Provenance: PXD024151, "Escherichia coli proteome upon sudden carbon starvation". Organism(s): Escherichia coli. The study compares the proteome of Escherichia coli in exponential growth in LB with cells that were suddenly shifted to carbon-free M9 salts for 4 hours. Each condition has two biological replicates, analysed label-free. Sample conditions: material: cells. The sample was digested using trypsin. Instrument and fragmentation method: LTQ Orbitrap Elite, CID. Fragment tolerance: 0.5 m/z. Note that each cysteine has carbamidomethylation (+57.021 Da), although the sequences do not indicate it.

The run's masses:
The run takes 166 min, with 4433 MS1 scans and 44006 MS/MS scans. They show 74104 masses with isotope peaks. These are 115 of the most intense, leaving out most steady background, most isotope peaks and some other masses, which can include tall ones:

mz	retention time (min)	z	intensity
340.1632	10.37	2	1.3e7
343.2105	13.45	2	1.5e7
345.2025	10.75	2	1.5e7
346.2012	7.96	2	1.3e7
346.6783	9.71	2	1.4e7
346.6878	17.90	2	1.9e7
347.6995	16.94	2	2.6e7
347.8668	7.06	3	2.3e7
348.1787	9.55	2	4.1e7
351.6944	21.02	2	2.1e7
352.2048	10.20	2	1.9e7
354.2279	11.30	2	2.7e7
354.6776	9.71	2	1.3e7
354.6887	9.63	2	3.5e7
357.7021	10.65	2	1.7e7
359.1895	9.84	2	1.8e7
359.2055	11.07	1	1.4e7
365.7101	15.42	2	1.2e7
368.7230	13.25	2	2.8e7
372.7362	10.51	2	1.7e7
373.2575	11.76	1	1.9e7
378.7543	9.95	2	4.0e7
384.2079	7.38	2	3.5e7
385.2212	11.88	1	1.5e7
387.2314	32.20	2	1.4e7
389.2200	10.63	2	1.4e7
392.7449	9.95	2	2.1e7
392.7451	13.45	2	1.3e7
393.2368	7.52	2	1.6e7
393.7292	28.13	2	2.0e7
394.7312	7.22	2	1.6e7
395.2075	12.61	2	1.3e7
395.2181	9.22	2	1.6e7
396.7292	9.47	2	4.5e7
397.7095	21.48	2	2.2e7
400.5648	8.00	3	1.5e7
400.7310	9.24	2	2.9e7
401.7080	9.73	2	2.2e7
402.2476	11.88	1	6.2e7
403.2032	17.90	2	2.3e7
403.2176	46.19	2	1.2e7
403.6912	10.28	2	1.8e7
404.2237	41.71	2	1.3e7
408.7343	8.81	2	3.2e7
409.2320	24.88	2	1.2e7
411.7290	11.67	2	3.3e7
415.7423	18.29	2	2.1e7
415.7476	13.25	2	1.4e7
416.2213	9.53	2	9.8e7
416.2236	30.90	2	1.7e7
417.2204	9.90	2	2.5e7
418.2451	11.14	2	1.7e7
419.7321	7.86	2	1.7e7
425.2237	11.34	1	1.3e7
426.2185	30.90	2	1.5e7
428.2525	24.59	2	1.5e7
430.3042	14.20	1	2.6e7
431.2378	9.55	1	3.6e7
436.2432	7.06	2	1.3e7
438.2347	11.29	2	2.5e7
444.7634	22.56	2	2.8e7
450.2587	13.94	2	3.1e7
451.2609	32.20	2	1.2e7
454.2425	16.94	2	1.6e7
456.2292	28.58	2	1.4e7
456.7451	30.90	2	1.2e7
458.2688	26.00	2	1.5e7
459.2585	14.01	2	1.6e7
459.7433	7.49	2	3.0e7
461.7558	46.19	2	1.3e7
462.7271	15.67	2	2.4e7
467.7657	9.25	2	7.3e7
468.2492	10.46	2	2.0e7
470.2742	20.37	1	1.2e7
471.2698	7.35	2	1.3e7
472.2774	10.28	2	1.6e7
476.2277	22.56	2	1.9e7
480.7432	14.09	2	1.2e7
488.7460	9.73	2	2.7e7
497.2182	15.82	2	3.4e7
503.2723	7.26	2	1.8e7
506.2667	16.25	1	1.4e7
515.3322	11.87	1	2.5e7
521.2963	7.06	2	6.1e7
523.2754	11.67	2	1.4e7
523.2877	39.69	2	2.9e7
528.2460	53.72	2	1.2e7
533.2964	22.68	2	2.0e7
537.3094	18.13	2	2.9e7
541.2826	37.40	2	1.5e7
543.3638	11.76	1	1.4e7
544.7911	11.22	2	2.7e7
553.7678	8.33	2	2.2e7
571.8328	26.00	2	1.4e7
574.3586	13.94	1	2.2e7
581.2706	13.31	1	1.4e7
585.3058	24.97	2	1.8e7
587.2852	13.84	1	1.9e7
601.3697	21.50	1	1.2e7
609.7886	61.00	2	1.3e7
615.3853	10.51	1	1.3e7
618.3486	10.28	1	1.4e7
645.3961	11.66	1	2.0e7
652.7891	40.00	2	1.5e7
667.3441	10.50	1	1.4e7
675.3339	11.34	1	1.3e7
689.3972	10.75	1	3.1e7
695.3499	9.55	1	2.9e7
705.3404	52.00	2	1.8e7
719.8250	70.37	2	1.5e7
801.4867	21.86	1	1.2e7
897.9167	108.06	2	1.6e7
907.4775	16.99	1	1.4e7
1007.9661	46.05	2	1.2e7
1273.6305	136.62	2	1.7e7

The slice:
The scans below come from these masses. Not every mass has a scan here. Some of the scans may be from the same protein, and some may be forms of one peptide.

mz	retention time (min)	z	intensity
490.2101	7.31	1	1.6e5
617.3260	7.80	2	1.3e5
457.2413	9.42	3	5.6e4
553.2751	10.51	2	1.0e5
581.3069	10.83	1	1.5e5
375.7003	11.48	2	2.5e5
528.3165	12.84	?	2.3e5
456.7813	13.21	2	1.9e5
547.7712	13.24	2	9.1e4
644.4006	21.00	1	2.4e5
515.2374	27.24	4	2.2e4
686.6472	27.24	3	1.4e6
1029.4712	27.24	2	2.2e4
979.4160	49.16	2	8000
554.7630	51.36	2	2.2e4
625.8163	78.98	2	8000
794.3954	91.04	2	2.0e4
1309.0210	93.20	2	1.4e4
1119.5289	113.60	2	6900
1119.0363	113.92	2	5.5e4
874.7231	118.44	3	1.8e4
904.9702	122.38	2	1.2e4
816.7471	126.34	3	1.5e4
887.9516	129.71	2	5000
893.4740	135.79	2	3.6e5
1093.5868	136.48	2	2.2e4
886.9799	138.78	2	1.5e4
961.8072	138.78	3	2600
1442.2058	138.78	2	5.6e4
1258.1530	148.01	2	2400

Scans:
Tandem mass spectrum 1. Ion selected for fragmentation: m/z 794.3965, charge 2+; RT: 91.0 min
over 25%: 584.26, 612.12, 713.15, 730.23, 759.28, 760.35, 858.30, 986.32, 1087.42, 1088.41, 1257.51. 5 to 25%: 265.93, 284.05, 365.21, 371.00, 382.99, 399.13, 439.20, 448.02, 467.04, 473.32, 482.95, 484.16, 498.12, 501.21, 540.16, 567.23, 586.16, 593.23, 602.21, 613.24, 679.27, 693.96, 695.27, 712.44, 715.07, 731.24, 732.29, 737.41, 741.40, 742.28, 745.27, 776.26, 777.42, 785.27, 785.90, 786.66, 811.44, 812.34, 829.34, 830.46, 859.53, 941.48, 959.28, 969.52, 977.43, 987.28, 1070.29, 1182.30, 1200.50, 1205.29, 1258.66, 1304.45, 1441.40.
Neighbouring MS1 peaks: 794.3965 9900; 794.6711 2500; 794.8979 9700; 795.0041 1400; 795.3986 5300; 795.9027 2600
First choice: NSEGLTQVFNDVHK (confidence 0.99)
Protein: N-acetylneuraminate epimerase (nanM, Q8X554)
Annotation:
284.05 → y2
371.00 → b4-NH3
382.99 → y3
498.12 → y4
501.21 → b5
602.21 → b6
612.12 → y5
613.24 → y5 13C
693.96 → y12 2+
713.15 → b7-NH3
730.23 → b7
731.24 → b7 13C
737.41 → y13 2+
759.28 → y6
760.35 → y6 13C
785.27 → p-H2O 2+
812.34 → b8-NH3
829.34 → b8
830.46 → b8 13C
858.30 → y7
959.28 → b9-NH3
986.32 → y8
987.28 → y8 13C
1087.42 → y9
1088.41 → y9 13C
1200.50 → y10
1205.29 → b11
1257.51 → y11
1258.66 → y11 13C
1304.45 → b12
1441.40 → b13

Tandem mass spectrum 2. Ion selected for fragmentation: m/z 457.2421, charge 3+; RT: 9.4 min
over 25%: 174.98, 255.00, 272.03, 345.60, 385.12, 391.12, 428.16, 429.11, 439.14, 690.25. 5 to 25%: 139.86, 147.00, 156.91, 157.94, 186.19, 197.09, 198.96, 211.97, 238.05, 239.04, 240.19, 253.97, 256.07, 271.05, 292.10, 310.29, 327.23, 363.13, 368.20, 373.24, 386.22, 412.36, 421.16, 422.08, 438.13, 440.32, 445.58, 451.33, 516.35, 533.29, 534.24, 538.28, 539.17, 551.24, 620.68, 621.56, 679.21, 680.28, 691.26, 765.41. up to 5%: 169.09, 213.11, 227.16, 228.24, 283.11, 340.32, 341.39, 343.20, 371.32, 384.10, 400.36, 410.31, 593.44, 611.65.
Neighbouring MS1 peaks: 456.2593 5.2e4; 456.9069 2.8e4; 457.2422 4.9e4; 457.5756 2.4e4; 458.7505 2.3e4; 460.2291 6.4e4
First choice: KGTTYKPTESEK isolated at M+1 (confidence 0.99)
Protein: Murein hydrolase activator EnvC (envC, P37690)
Annotation:
147.00 → y1
157.94 → a2
169.09 → b2-NH3
186.19 → b2
340.32 → b6 2+
345.60 → y6 2+
363.13 → y3
439.14 → b8 2+
534.24 → b5-NH3
551.24 → b5
620.68 → y11 2+
679.21 → b6
680.28 → b6 13C
690.25 → y6
691.26 → y6 13C

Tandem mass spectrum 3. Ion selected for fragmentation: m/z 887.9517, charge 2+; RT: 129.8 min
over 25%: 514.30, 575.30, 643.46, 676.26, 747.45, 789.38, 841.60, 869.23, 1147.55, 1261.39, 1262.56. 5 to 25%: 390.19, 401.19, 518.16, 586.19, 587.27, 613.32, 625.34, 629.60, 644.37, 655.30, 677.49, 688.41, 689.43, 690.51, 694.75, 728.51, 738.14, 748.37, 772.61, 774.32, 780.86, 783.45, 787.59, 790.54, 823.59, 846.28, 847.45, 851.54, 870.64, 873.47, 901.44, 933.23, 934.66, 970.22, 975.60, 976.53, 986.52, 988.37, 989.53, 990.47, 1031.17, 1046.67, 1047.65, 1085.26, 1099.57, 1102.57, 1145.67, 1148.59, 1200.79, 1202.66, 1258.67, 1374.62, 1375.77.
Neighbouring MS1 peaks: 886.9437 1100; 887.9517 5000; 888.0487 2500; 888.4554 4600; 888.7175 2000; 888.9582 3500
First choice: TLWINGDWITGQGASR (confidence 0.99)
Protein: N-succinylglutamate 5-semialdehyde dehydrogenase (astD, Q7ADE6)
Annotation:
390.19 → y4
401.19 → b3
514.30 → b4
518.16 → y5
575.30 → y6
676.26 → y7
780.86 → y14 2+
783.45 → b7-NH3
789.38 → y8
790.54 → y8 13C
975.60 → y9
976.53 → y9 13C
986.52 → b8
1099.57 → b9
1147.55 → y11
1148.59 → y11 13C
1374.62 → y13
1375.77 → y13 13C

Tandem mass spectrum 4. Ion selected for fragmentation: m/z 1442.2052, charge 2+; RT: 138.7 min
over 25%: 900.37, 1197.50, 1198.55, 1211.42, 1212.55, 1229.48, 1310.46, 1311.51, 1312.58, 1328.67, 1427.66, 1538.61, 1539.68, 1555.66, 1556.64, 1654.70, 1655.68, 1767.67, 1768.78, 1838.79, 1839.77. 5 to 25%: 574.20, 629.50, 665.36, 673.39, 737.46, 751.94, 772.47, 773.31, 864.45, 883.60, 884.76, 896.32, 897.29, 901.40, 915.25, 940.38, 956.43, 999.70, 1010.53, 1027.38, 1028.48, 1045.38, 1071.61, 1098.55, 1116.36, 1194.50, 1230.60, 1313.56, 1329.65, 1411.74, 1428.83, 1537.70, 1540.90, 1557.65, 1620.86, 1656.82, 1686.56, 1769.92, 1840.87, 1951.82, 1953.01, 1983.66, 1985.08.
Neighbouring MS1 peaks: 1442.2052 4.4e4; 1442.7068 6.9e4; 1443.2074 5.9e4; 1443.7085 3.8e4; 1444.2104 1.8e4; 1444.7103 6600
First choice: SADNMYSYLALVQDDPTVQVVNNAQK (confidence 0.99)
Protein: 2',3'-cyclic-nucleotide 2'-phosphodiesterase/3'-nucleotidase (cpdB, P08331)
Annotation:
574.20 → y5
673.39 → y6
772.47 → y7
900.37 → y8
901.40 → y8 13C
915.25 → b8-NH3
1027.38 → b9-H2O
1045.38 → b9
1116.36 → b10
1197.50 → y11
1198.55 → y11 13C
1211.42 → b11-H2O
1212.55 → b11-H2O 13C
1229.48 → b11
1230.60 → b11 13C
1310.46 → b12-H2O
1311.51 → b12-NH3
1312.58 → y12
1313.56 → y12 13C
1328.67 → b12
1329.65 → b12 13C
1427.66 → y13
1428.83 → y13 13C
1537.70 → y14-H2O
1538.61 → y14-NH3
1539.68 → y14-NH3 13C
1555.66 → y14
1556.64 → y14 13C
1654.70 → y15
1655.68 → y15 13C
1686.56 → b15
1767.67 → y16
1768.78 → y16 13C
1838.79 → y17
1839.77 → y17 13C
1951.82 → y18
1953.01 → y18 13C
1983.66 → b18

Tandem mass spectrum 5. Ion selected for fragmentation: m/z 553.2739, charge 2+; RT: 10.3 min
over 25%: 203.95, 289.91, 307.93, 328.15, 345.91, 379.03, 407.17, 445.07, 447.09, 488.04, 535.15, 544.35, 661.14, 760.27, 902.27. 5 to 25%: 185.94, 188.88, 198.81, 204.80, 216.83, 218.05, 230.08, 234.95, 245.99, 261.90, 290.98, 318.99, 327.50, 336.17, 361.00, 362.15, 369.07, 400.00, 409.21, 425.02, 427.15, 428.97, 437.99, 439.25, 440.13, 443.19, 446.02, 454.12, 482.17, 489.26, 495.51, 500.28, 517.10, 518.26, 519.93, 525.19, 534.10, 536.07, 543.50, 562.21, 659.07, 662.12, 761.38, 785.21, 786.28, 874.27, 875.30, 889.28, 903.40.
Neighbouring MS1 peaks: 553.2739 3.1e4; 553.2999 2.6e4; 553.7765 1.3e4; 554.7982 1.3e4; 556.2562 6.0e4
First choice: DTEVVDKDGK (confidence 0.99)
Protein: 2',3'-cyclic-nucleotide 2'-phosphodiesterase/3'-nucleotidase (cpdB, P08331)
Annotation:
185.94 → y2-H2O
188.88 → a2
203.95 → y2
216.83 → b2
318.99 → y3
345.91 → b3
445.07 → b4
446.02 → b4 13C
447.09 → y4
544.35 → p-H2O 2+
562.21 → y5
659.07 → b6
661.14 → y6
662.12 → y6 13C
760.27 → y7
761.38 → y7 13C
874.27 → a8
889.28 → y8
902.27 → b8
903.40 → b8 13C

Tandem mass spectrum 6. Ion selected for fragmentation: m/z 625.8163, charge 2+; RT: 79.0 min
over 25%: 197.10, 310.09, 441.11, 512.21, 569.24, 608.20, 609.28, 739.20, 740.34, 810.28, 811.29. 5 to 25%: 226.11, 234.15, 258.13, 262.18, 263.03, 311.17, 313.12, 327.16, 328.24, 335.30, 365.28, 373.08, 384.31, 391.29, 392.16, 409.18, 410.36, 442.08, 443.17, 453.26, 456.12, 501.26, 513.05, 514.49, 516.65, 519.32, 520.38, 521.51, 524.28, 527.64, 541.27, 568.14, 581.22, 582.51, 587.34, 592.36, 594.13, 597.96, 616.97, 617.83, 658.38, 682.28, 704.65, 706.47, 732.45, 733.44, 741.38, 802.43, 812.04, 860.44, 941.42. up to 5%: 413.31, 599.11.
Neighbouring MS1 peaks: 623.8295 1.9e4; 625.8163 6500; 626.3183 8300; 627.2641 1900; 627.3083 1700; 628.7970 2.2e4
First choice: (+26)-LGLMAGYQESR (confidence 0.90)
Protein: Protease 7 (ompT, P09169)
Annotation:
197.10 → b2
262.18 → y2
310.09 → b3
373.08 → y3-H2O
391.29 → y3
392.16 → y3 13C
413.31 → a4
441.11 → b4
442.08 → b4 13C
501.26 → y4-H2O
512.21 → b5
519.32 → y4
541.27 → a6
569.24 → b6
616.97 → p-H2O 2+
682.28 → y5
732.45 → b7
733.44 → b7 13C
739.20 → y6
740.34 → y6 13C
810.28 → y7
860.44 → b8
941.42 → y8

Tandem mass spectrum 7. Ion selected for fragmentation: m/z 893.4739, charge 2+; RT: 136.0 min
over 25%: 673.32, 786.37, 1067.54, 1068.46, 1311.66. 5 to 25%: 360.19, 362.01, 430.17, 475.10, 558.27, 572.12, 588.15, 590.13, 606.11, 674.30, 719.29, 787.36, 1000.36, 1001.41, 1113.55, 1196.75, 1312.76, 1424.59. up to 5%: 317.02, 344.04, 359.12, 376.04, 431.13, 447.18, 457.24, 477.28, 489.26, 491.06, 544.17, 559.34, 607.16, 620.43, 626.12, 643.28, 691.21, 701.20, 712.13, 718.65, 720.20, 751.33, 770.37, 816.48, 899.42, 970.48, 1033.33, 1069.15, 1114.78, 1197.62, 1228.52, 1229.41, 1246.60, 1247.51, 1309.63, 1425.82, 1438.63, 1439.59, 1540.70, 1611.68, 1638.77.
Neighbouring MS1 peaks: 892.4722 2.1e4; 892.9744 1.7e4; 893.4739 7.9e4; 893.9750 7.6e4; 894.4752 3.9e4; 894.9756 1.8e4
First choice: VMMIDEPAILDQAIAR (confidence 0.99)
Protein: Sugar phosphatase YidA (yidA, P0A8Y5)
Annotation:
344.04 → b3-H2O
359.12 → y3
362.01 → b3
430.17 → y4
447.18 → a4
457.24 → b4-H2O
475.10 → b4
558.27 → y5
559.34 → y5 13C
572.12 → b5-H2O
590.13 → b5
673.32 → y6
674.30 → y6 13C
691.21 → a6
701.20 → b6-H2O
719.29 → b6
720.20 → b6 13C
786.37 → y7
787.36 → y7 13C
816.48 → b7
899.42 → y8
970.48 → y9
1000.36 → b9
1001.41 → b9 13C
1067.54 → y10
1068.46 → y10 13C
1113.55 → b10
1196.75 → y11
1197.62 → y11 13C
1228.52 → b11
1229.41 → b11 13C
1311.66 → y12
1312.76 → y12 13C
1424.59 → y13
1540.70 → b14
1611.68 → b15

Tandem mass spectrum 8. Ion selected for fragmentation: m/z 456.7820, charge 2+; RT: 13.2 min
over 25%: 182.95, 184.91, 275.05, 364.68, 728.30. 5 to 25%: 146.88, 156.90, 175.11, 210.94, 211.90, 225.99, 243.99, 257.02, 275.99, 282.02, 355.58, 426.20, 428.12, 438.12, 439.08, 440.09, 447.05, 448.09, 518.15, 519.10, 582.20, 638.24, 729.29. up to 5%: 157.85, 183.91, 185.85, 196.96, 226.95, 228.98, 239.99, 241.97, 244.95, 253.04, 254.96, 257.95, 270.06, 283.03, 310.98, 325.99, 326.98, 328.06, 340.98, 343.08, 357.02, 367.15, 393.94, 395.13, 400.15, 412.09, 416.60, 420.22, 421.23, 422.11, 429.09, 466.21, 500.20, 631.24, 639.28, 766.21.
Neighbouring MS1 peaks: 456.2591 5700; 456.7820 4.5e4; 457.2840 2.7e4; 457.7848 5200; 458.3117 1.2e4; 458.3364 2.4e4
First choice: LAPIAGDKK (confidence 0.99)
Protein: 2',3'-cyclic-nucleotide 2'-phosphodiesterase/3'-nucleotidase (cpdB, P08331)
Annotation:
146.88 → y1
156.90 → a2
184.91 → b2
257.02 → y2-H2O
275.05 → y2
282.02 → b3
355.58 → y7-H2O 2+
364.68 → y7 2+
367.15 → a4
395.13 → b4
438.12 → a5
447.05 → y4
466.21 → b5
500.20 → y5-H2O
518.15 → y5
519.10 → y5 13C
631.24 → y6
638.24 → b7
639.28 → b7 13C
728.30 → y7
729.29 → y7 13C
766.21 → b8

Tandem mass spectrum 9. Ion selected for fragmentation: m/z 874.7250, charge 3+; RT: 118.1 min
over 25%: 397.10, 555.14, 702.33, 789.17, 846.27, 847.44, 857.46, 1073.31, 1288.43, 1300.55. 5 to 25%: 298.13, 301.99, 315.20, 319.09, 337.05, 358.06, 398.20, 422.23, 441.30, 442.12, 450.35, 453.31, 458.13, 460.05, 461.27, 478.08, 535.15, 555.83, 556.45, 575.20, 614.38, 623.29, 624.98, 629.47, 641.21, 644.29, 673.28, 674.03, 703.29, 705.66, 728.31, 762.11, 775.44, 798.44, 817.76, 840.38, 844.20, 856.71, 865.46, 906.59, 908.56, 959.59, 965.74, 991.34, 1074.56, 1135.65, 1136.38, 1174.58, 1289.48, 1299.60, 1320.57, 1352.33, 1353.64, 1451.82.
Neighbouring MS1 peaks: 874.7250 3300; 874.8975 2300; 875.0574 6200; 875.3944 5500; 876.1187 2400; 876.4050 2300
First choice: GGSYIYSSEEGFRDDIGSFPN(-nh3)GER (confidence 0.70)
Protein: Protease 7 (ompT, P09169), if the peptide is right
Annotation:
337.05 → a4
458.13 → y4
460.05 → b5-H2O
478.08 → b5
555.14 → y5
623.29 → b6-H2O
641.21 → b6
673.28 → y12 2+
702.33 → y6
703.29 → y6 13C
728.31 → b7
775.44 → y14 2+
789.17 → y7
846.27 → y8
847.44 → y8 13C
959.59 → y9
991.34 → y18 2+
1073.31 → b10
1074.56 → y10 or b20-NH3 2+

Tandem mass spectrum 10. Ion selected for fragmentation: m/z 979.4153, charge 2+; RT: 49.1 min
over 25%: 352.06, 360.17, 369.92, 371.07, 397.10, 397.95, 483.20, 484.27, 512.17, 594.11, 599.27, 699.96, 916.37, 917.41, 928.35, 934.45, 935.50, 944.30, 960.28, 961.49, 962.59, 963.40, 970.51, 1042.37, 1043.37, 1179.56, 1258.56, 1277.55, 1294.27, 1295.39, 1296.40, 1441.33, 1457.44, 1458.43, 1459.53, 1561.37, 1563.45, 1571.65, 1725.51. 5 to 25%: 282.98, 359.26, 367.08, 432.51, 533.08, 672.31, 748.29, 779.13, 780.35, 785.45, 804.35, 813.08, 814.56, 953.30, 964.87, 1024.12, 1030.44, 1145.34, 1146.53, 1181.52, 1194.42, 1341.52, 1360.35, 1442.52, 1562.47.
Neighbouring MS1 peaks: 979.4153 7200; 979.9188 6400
First choice: (fo)-GNTSLYDHNNNTSDYSK (confidence 0.80)
Protein: Protease 7 (ompT, P09169), if the peptide is right
Annotation:
282.98 → b3-H2O
369.92 → b4-H2O
397.10 → y3
397.95 → y3 13C
483.20 → b5-H2O
512.17 → y4
599.27 → y5
699.96 → y6
779.13 → b7
814.56 → y7
916.37 → b8
917.41 → b8 13C
928.35 → y8
970.51 → p-H2O 2+
1030.44 → b9
1042.37 → y9
1179.56 → y10
1258.56 → b11
1294.27 → y11
1295.39 → y11 13C
1341.52 → b12-H2O
1457.44 → y12
1561.37 → b14
1562.47 → b14 13C

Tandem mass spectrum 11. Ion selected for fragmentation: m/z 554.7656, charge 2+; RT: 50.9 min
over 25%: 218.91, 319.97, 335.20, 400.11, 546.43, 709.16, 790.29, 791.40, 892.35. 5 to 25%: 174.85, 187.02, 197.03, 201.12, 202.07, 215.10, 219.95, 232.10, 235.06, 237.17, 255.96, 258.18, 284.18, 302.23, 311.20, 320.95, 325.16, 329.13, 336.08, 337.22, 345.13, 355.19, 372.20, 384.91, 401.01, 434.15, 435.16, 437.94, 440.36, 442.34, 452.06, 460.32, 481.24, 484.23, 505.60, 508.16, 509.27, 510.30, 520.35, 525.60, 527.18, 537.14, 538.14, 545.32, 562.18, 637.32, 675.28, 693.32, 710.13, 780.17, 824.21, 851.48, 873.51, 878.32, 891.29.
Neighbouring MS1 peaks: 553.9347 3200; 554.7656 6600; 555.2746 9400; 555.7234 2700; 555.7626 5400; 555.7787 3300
First choice: AGEAAFQVCR (confidence 0.99)
Protein: Bifunctional NAD(P)H-hydrate repair enzyme Nnr (nnr, P31806)
Annotation:
258.18 → b3
311.20 → b4-H2O
329.13 → b4
335.20 → y2
355.19 → y5 2+
400.11 → b5
401.01 → b5 13C
434.15 → y3
435.16 → y3 13C
562.18 → y4
675.28 → b7
709.16 → y5
780.17 → y6
851.48 → y7

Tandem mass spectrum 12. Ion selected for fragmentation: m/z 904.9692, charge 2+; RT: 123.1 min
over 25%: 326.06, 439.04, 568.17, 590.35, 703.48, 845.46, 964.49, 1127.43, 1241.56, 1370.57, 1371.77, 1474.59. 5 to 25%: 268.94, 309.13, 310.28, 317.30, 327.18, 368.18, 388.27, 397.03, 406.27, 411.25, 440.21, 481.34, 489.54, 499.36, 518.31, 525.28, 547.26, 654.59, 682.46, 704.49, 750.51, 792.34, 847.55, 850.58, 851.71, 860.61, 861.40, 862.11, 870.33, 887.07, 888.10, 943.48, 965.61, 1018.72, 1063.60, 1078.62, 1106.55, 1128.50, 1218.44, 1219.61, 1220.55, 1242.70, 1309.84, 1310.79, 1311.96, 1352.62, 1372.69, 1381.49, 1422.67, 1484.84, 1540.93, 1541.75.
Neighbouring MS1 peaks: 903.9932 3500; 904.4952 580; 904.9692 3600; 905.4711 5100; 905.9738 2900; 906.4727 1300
First choice: (+26)-NGAGIENYNFITTAGLK (confidence 0.90)
Protein: Protease 7 (ompT, P09169) (or a close relative)
Annotation:
268.94 → b3
309.13 → b4-NH3
317.30 → y3
326.06 → b4
388.27 → y4
411.25 → a5
439.04 → b5
440.21 → b5 13C
568.17 → b6
590.35 → y6
682.46 → b7
703.48 → y7
704.49 → y7 13C
845.46 → b8
850.58 → y8
964.49 → y9
965.61 → y9 13C
1106.55 → b10
1127.43 → y10
1128.50 → y10 13C
1219.61 → b11
1220.55 → b11 13C
1241.56 → y11
1242.70 → y11 13C
1352.62 → y12-H2O
1370.57 → y12
1474.59 → b14-H2O
1540.93 → y14
1541.75 → y14 13C

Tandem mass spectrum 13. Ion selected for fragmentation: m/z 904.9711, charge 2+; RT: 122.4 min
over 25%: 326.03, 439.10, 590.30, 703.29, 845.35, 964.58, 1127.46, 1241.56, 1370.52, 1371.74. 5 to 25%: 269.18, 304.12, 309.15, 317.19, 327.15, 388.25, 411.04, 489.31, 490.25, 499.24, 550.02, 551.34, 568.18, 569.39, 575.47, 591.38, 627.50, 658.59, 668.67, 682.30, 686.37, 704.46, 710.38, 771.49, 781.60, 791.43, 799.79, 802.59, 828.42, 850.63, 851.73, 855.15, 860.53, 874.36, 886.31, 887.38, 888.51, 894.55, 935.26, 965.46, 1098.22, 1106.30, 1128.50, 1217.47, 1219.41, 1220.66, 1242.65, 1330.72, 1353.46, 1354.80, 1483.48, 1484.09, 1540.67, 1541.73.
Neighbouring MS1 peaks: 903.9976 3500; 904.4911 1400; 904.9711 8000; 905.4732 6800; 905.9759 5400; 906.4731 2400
The same precursor as scan 12. Shared peaks include that scan's y6, y7, y8, y9, y10, y11, y12 and y14.
First choice: (+26)-NGAGIENYNFITTAGLK (confidence 0.85)
Protein: Protease 7 (ompT, P09169) (or a close relative)
Annotation:
269.18 → b3
309.15 → b4-NH3
317.19 → y3
326.03 → b4
388.25 → y4
411.04 → a5
439.10 → b5
489.31 → y5
490.25 → y5 13C
550.02 → b6-H2O
551.34 → b6-NH3
568.18 → b6
590.30 → y6
591.38 → y6 13C
682.30 → b7
686.37 → y7-NH3
703.29 → y7
704.46 → y7 13C
845.35 → b8
850.63 → y8
851.73 → y8 13C
964.58 → y9
965.46 → y9 13C
1106.30 → b10
1127.46 → y10
1128.50 → y10 13C
1219.41 → b11
1241.56 → y11
1242.65 → y11 13C
1370.52 → y12
1483.48 → y13
1540.67 → y14
1541.73 → y14 13C

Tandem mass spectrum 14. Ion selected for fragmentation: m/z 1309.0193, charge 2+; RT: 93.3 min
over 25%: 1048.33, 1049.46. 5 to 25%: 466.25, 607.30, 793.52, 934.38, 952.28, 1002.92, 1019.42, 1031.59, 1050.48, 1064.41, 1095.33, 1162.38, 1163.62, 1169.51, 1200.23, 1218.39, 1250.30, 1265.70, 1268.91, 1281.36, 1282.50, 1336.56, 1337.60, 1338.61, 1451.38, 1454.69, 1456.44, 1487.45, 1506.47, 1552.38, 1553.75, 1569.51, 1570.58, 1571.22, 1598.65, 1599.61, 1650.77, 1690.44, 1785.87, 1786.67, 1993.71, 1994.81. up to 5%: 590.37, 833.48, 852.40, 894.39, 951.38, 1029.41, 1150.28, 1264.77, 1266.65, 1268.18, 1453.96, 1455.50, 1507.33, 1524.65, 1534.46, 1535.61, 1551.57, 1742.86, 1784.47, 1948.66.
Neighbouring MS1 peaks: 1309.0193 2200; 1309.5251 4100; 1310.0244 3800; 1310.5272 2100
First choice: GGNM(ox)VDQDWM(ox)DSSNPGTWTDESR (confidence 0.99)
Protein: Protease 7 (ompT, P09169)
Annotation:
607.30 → y5
793.52 → y6
833.48 → b8
894.39 → y7
934.38 → y8-NH3
951.38 → y8
1019.42 → b9
1048.33 → y9
1049.46 → y9 13C
1162.38 → y10
1281.36 → b11
1282.50 → b11 13C
1336.56 → y12
1337.60 → y12 13C
1451.38 → y13
1551.57 → b14-H2O
1552.38 → b14-NH3
1569.51 → b14
1570.58 → b14 13C
1598.65 → y14
1599.61 → y14 13C
1993.71 → b18-NH3
1994.81 → b18-NH3 13C

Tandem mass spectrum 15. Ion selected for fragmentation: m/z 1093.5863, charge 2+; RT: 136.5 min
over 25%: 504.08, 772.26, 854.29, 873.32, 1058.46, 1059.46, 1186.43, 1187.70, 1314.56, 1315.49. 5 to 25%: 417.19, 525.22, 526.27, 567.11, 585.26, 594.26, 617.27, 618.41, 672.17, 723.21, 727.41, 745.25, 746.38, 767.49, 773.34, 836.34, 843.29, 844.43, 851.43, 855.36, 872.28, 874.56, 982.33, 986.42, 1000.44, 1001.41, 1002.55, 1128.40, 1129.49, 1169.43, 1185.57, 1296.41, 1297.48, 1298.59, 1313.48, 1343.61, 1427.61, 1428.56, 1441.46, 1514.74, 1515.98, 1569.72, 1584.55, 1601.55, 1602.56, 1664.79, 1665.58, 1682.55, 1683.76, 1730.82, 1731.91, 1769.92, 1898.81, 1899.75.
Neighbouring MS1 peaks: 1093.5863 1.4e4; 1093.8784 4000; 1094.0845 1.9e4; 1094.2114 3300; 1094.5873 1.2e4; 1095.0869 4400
First choice: TLAGLESSIQQGQQQLSELR (confidence 0.90)
Protein: Murein hydrolase activator EnvC (envC, P37690)
Annotation:
417.19 → y3
504.08 → y4
567.11 → b6-H2O
585.26 → b6
594.26 → y10 2+
617.27 → y5
618.41 → y5 13C
672.17 → b7
727.41 → y6-H2O
745.25 → y6
746.38 → y6 13C
844.43 → a9
854.29 → b9-H2O
855.36 → b9-H2O 13C
872.28 → b9
873.32 → y7
982.33 → b10-H2O
986.42 → y18 2+
1000.44 → b10
1001.41 → y8
1002.55 → y8 13C
1058.46 → y9
1059.46 → y9 13C
1128.40 → b11
1129.49 → b11 13C
1169.43 → y10-NH3
1185.57 → b12
1186.43 → y10
1296.41 → b13-NH3 or y11-H2O
1297.48 → y11-NH3
1298.59 → y11-NH3 13C
1313.48 → b13
1314.56 → y11
1315.49 → y11 13C
1427.61 → y12
1428.56 → y12 13C
1441.46 → b14
1514.74 → y13
1569.72 → b15
1584.55 → y14-NH3
1601.55 → y14
1664.79 → b16-H2O
1682.55 → b16
1730.82 → y15
1731.91 → y15 13C
1769.92 → b17
1898.81 → b18
1899.75 → b18 13C

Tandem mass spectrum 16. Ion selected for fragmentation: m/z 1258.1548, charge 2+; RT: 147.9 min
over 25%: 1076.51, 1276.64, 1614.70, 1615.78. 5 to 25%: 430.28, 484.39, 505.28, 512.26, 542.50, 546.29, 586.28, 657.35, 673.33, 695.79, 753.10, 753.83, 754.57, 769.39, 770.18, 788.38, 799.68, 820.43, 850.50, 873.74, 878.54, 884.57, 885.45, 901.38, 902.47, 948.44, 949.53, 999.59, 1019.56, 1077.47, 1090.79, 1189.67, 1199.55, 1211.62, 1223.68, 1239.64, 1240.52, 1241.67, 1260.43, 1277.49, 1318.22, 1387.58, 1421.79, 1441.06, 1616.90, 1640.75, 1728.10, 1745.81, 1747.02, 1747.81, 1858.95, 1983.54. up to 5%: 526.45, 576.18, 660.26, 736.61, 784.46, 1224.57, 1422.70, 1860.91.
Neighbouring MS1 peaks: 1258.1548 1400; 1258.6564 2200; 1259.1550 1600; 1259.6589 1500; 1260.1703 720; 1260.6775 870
First choice: GAINWDLMPQISIGAAGWTTLGSR (confidence 0.90)
Protein: Protease 7 (ompT, P09169)
Annotation:
542.50 → b5
657.35 → b6
753.10 → b7-NH3
820.43 → y7
884.57 → b8-NH3
901.38 → b8
948.44 → y9
949.53 → y9 13C
1019.56 → y10
1076.51 → y11
1077.47 → y11 13C
1189.67 → y12
1211.62 → a11
1239.64 → b11
1240.52 → b11 13C
1276.64 → y13
1277.49 → y13 13C
1421.79 → b13-H2O
1614.70 → y16
1615.78 → y16 13C
1745.81 → y17
1858.95 → y18

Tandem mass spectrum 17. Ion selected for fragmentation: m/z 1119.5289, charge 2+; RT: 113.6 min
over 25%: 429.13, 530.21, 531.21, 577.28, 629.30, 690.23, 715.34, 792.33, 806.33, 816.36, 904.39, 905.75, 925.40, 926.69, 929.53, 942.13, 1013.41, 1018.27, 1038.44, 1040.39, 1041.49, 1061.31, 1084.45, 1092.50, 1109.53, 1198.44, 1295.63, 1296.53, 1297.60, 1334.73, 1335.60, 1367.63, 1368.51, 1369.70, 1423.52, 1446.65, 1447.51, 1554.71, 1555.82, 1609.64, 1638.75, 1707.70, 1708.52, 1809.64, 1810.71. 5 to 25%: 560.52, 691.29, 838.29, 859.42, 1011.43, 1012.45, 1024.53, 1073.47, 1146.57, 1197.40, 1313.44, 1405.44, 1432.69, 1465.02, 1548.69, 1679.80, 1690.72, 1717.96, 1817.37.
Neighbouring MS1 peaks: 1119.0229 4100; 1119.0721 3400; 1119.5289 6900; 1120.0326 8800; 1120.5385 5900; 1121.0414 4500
First choice: DQNYYSVAVN(deam)AGYYVTPNAK (confidence 0.35); DQN(deam)YYSVAVNAGYYVTPNAK (confidence 0.05)
Protein: Protease 7 (ompT, P09169), if the peptide is right
Annotation (top candidate):
429.13 → y4
530.21 → y5
629.30 → y6
792.33 → y7
859.42 → y16 2+
1012.45 → y9
1040.39 → b9
1041.49 → b9 13C
1198.44 → y11
1297.60 → y12
1368.51 → y13
1369.70 → y13 13C
1446.65 → b13
1554.71 → y15
1555.82 → y15 13C
1609.64 → b14
1690.72 → b15-H2O
1708.52 → b15
1809.64 → b16
1810.71 → b16 13C

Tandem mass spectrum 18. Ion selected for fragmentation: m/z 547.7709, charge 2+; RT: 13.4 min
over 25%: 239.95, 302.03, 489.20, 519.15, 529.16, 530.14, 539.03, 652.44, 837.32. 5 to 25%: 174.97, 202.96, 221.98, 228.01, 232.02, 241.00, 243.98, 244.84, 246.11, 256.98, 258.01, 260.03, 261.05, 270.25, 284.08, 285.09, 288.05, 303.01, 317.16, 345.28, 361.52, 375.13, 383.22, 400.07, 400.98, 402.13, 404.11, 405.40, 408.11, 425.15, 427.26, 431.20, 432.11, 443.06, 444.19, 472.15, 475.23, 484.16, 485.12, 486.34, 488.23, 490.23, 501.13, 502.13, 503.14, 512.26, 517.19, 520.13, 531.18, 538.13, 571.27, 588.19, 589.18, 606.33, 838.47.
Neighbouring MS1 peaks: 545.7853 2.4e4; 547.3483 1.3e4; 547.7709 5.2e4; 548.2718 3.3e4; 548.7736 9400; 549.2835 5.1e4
First choice: EKGQYPMNK (confidence 0.95)
Protein: 2',3'-cyclic-nucleotide 2'-phosphodiesterase/3'-nucleotidase (cpdB, P08331)
Annotation:
239.95 → b2-H2O
243.98 → y2-NH3
258.01 → b2
261.05 → y2
375.13 → y3-NH3
425.15 → b4-H2O
443.06 → b4
472.15 → y4-NH3
489.20 → y4
490.23 → y4 13C
539.03 → p-H2O 2+
588.19 → b5-H2O
606.33 → b5
652.44 → y5
837.32 → y7
838.47 → y7 13C

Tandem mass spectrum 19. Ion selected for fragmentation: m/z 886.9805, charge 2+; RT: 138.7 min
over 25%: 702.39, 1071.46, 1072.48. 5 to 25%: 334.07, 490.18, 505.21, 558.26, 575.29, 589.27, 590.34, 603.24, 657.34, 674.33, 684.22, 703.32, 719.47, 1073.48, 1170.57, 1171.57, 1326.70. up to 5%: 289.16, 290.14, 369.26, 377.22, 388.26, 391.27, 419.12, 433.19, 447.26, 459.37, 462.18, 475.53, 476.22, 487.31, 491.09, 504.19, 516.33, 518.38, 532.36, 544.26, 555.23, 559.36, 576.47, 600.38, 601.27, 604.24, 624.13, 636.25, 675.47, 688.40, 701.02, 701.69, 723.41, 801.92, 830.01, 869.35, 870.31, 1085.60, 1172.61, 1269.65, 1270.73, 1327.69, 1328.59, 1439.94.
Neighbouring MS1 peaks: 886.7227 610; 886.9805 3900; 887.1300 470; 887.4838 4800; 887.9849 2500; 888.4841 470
First choice: IGYIGVVPPQIMGWDK (confidence 0.99)
Protein: 2',3'-cyclic-nucleotide 2'-phosphodiesterase/3'-nucleotidase (cpdB, P08331)
Annotation:
334.07 → b3
447.26 → b4
476.22 → a5
504.19 → b5
505.21 → y4
575.29 → a6
603.24 → b6
604.24 → b6 13C
636.25 → y5
674.33 → a7
702.39 → b7
703.32 → b7 13C
801.92 → y14 2+
1071.46 → y9
1072.48 → y9 13C
1170.57 → y10
1269.65 → y11
1326.70 → y12
1327.69 → y12 13C

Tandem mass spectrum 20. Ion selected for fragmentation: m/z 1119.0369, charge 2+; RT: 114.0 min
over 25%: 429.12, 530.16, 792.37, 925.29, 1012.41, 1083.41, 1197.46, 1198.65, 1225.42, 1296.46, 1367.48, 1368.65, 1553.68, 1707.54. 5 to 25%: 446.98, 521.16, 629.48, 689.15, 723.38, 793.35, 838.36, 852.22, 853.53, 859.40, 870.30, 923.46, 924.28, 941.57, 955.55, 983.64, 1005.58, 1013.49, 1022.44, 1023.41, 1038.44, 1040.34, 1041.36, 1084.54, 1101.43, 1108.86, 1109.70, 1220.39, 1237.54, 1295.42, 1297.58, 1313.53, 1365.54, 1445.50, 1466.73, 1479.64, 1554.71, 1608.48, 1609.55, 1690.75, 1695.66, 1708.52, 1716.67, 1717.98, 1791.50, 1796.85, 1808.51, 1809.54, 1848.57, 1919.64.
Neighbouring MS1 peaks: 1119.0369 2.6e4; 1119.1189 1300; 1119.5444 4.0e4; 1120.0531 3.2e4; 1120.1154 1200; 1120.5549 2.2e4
First choice: DQNYYSVAVNAGYYVTPNAK (confidence 0.99)
Protein: Protease 7 (ompT, P09169)
Annotation:
429.12 → y4
521.16 → b4
530.16 → y5
792.37 → y7
793.35 → y7 13C
852.22 → b7-H2O
870.30 → b7
1012.41 → y9
1013.49 → y9 13C
1022.44 → b9-H2O
1023.41 → b9-NH3
1040.34 → b9
1083.41 → y10
1084.54 → y10 13C
1109.70 → p-H2O 2+
1197.46 → y11
1198.65 → y11 13C
1225.42 → b11
1296.46 → y12
1297.58 → y12 13C
1367.48 → y13
1368.65 → y13 13C
1445.50 → b13
1466.73 → y14
1553.68 → y15
1554.71 → y15 13C
1608.48 → b14
1609.55 → b14 13C
1707.54 → b15
1708.52 → b15 13C
1716.67 → y16

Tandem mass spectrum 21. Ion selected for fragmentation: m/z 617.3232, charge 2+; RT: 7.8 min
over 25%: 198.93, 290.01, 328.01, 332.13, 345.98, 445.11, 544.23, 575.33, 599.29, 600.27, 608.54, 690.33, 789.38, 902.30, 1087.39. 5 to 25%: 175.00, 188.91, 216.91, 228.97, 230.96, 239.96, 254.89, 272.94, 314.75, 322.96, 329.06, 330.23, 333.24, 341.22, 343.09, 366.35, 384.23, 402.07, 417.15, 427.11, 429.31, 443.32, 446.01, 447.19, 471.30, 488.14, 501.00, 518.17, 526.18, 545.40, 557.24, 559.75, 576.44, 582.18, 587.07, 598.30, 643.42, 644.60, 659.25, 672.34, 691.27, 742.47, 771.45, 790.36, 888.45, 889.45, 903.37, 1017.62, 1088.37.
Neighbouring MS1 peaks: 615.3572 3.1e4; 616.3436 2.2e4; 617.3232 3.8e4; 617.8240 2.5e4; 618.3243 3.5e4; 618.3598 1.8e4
Compared with scan 5, this peptide measures about 128.10 Da heavier. The peaks in common include that scan's b2, b3, b4, b6 and b8. Shifted by that mass: scan 5's y2 to 332.13 (y3 here), y3 to 447.19 (y4 here), y4 to 575.33 (y5 here), y5 to 690.33 (y6 here), y6 to 789.38 (y7 here).
First choice: DTEVVDKDGKK (confidence 0.99)
Protein: 2',3'-cyclic-nucleotide 2'-phosphodiesterase/3'-nucleotidase (cpdB, P08331)
Annotation:
188.91 → a2
198.93 → b2-H2O
216.91 → b2
328.01 → b3-H2O
332.13 → y3
345.98 → b3
417.15 → a4
427.11 → b4-H2O
445.11 → b4
446.01 → b4 13C
447.19 → y4
526.18 → b5-H2O
544.23 → b5
545.40 → b5 13C
557.24 → y5-H2O
559.75 → y10 2+
575.33 → y5
576.44 → y5 13C
608.54 → p-H2O 2+
659.25 → b6
672.34 → y6-H2O
690.33 → y6
691.27 → y6 13C
789.38 → y7
790.36 → y7 13C
888.45 → y8
889.45 → y8 13C
902.30 → b8
903.37 → b8 13C
1017.62 → y9
1087.39 → b10
1088.37 → b10 13C

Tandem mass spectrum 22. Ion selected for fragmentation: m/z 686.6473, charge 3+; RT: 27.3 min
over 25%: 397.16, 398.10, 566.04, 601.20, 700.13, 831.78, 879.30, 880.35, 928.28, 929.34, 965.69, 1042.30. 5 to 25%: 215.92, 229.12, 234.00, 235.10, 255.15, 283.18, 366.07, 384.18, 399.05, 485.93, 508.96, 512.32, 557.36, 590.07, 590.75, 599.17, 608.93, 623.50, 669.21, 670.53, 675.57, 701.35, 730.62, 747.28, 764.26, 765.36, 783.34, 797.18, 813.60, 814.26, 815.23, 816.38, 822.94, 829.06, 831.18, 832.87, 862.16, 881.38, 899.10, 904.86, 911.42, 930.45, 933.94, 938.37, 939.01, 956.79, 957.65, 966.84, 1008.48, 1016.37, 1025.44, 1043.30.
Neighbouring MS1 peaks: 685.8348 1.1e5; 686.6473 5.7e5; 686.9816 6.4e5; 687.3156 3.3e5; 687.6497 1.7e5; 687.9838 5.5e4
First choice: KGNTSLYDHNNNTSDYSK (confidence 0.99)
Protein: Protease 7 (ompT, P09169)
Annotation:
234.00 → y2
397.16 → y3
398.10 → y3 13C
508.96 → b9 2+
590.07 → y10 2+
599.17 → y5
601.20 → b6
700.13 → y6
747.28 → b7-NH3
764.26 → b7
797.18 → y7-NH3
814.26 → y7
831.78 → b15 2+
879.30 → b8
880.35 → b8 13C
928.28 → y8
929.34 → y8 13C
965.69 → y17 2+
1016.37 → b9
1042.30 → y9
1043.30 → y9 13C

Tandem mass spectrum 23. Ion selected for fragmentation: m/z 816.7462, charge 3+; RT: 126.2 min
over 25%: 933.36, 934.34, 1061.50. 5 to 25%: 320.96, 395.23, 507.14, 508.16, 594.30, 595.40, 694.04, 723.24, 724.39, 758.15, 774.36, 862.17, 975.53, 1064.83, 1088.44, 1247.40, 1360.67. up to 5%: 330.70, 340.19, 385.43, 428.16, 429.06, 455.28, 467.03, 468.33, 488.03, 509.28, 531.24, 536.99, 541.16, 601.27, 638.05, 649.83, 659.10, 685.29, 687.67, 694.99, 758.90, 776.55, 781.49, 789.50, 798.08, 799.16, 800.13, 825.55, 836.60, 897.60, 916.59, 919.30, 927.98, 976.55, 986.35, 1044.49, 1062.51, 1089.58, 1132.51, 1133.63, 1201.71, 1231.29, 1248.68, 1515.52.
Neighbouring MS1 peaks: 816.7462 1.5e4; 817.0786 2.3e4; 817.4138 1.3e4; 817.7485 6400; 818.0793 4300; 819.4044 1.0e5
First choice: HQPPSEGEILLDAQPLESWSSK (confidence 0.99)
Protein: Iron(3+)-hydroxamate import ATP-binding protein FhuC (fhuC, P07821)
Annotation:
320.96 → y3
507.14 → y4
594.30 → y5
595.40 → y5 13C
601.27 → b11 2+
723.24 → y6
862.17 → b8
927.98 → b17 2+
933.36 → y8
934.34 → y8 13C
975.53 → b9
976.55 → b9 13C
1061.50 → y9
1062.51 → y9 13C
1088.44 → b10
1089.58 → b10 13C
1132.51 → y10
1133.63 → y10 13C
1201.71 → b11
1247.40 → y11
1360.67 → y12
1515.52 → b14

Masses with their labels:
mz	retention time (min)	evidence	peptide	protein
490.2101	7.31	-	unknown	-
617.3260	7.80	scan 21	DTEVVDKDGKK	cpdB
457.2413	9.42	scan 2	KGTTYKPTESEK isolated at M+1	envC
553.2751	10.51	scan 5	DTEVVDKDGK	cpdB
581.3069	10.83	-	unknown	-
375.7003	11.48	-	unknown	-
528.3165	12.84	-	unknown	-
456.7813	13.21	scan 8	LAPIAGDKK	cpdB
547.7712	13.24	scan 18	EKGQYPMNK	cpdB
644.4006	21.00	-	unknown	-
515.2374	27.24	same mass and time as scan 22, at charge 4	KGNTSLYDHNNNTSDYSK	ompT
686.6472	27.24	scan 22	KGNTSLYDHNNNTSDYSK	ompT
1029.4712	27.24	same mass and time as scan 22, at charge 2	KGNTSLYDHNNNTSDYSK	ompT
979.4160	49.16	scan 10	(fo)-GNTSLYDHNNNTSDYSK (uncertain)	ompT, if the peptide is right
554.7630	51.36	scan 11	AGEAAFQVCR	nnr
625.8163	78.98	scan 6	(+26)-LGLMAGYQESR	ompT
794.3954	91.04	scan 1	NSEGLTQVFNDVHK	nanM
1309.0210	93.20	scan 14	GGNM(ox)VDQDWM(ox)DSSNPGTWTDESR	ompT
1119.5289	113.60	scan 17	DQNYYSVAVN(deam)AGYYVTPNAK (only a guess)	ompT, if the peptide is right
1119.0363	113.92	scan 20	DQNYYSVAVNAGYYVTPNAK	ompT
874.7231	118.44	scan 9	GGSYIYSSEEGFRDDIGSFPN(-nh3)GER (uncertain)	ompT, if the peptide is right
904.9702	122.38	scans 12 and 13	(+26)-NGAGIENYNFITTAGLK	ompT (or a close relative)
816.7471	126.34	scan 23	HQPPSEGEILLDAQPLESWSSK	fhuC
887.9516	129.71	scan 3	TLWINGDWITGQGASR	astD
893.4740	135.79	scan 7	VMMIDEPAILDQAIAR	yidA
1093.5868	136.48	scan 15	TLAGLESSIQQGQQQLSELR	envC
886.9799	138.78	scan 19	IGYIGVVPPQIMGWDK	cpdB
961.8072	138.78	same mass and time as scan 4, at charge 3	SADNMYSYLALVQDDPTVQVVNNAQK	cpdB
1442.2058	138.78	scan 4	SADNMYSYLALVQDDPTVQVVNNAQK	cpdB
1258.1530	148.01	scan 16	GAINWDLMPQISIGAAGWTTLGSR	ompT

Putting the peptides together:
- Scans 2 and 15: 2 peptides of Murein hydrolase activator EnvC (envC, P37690). These scans cover residues 211-230 and 271-282 of its 419 residues.
- Scans 4, 5, 8, 18, 19 and 21: 6 peptides of 2',3'-cyclic-nucleotide 2'-phosphodiesterase/3'-nucleotidase (cpdB, P08331). These scans cover residues 159-169, 174-189, 359-384, 595-603 and 622-630 of its 647 residues.
- Scans 6, 12, 13, 14, 16, 20 and 22: 6 peptides of Protease 7 (ompT, P09169). These scans cover residues 74-120, 148-158, 247-266 and 280-314 of its 317 residues. 1 of the peptides could also come from a close relative. Scans 9, 10 and 17 may belong here too.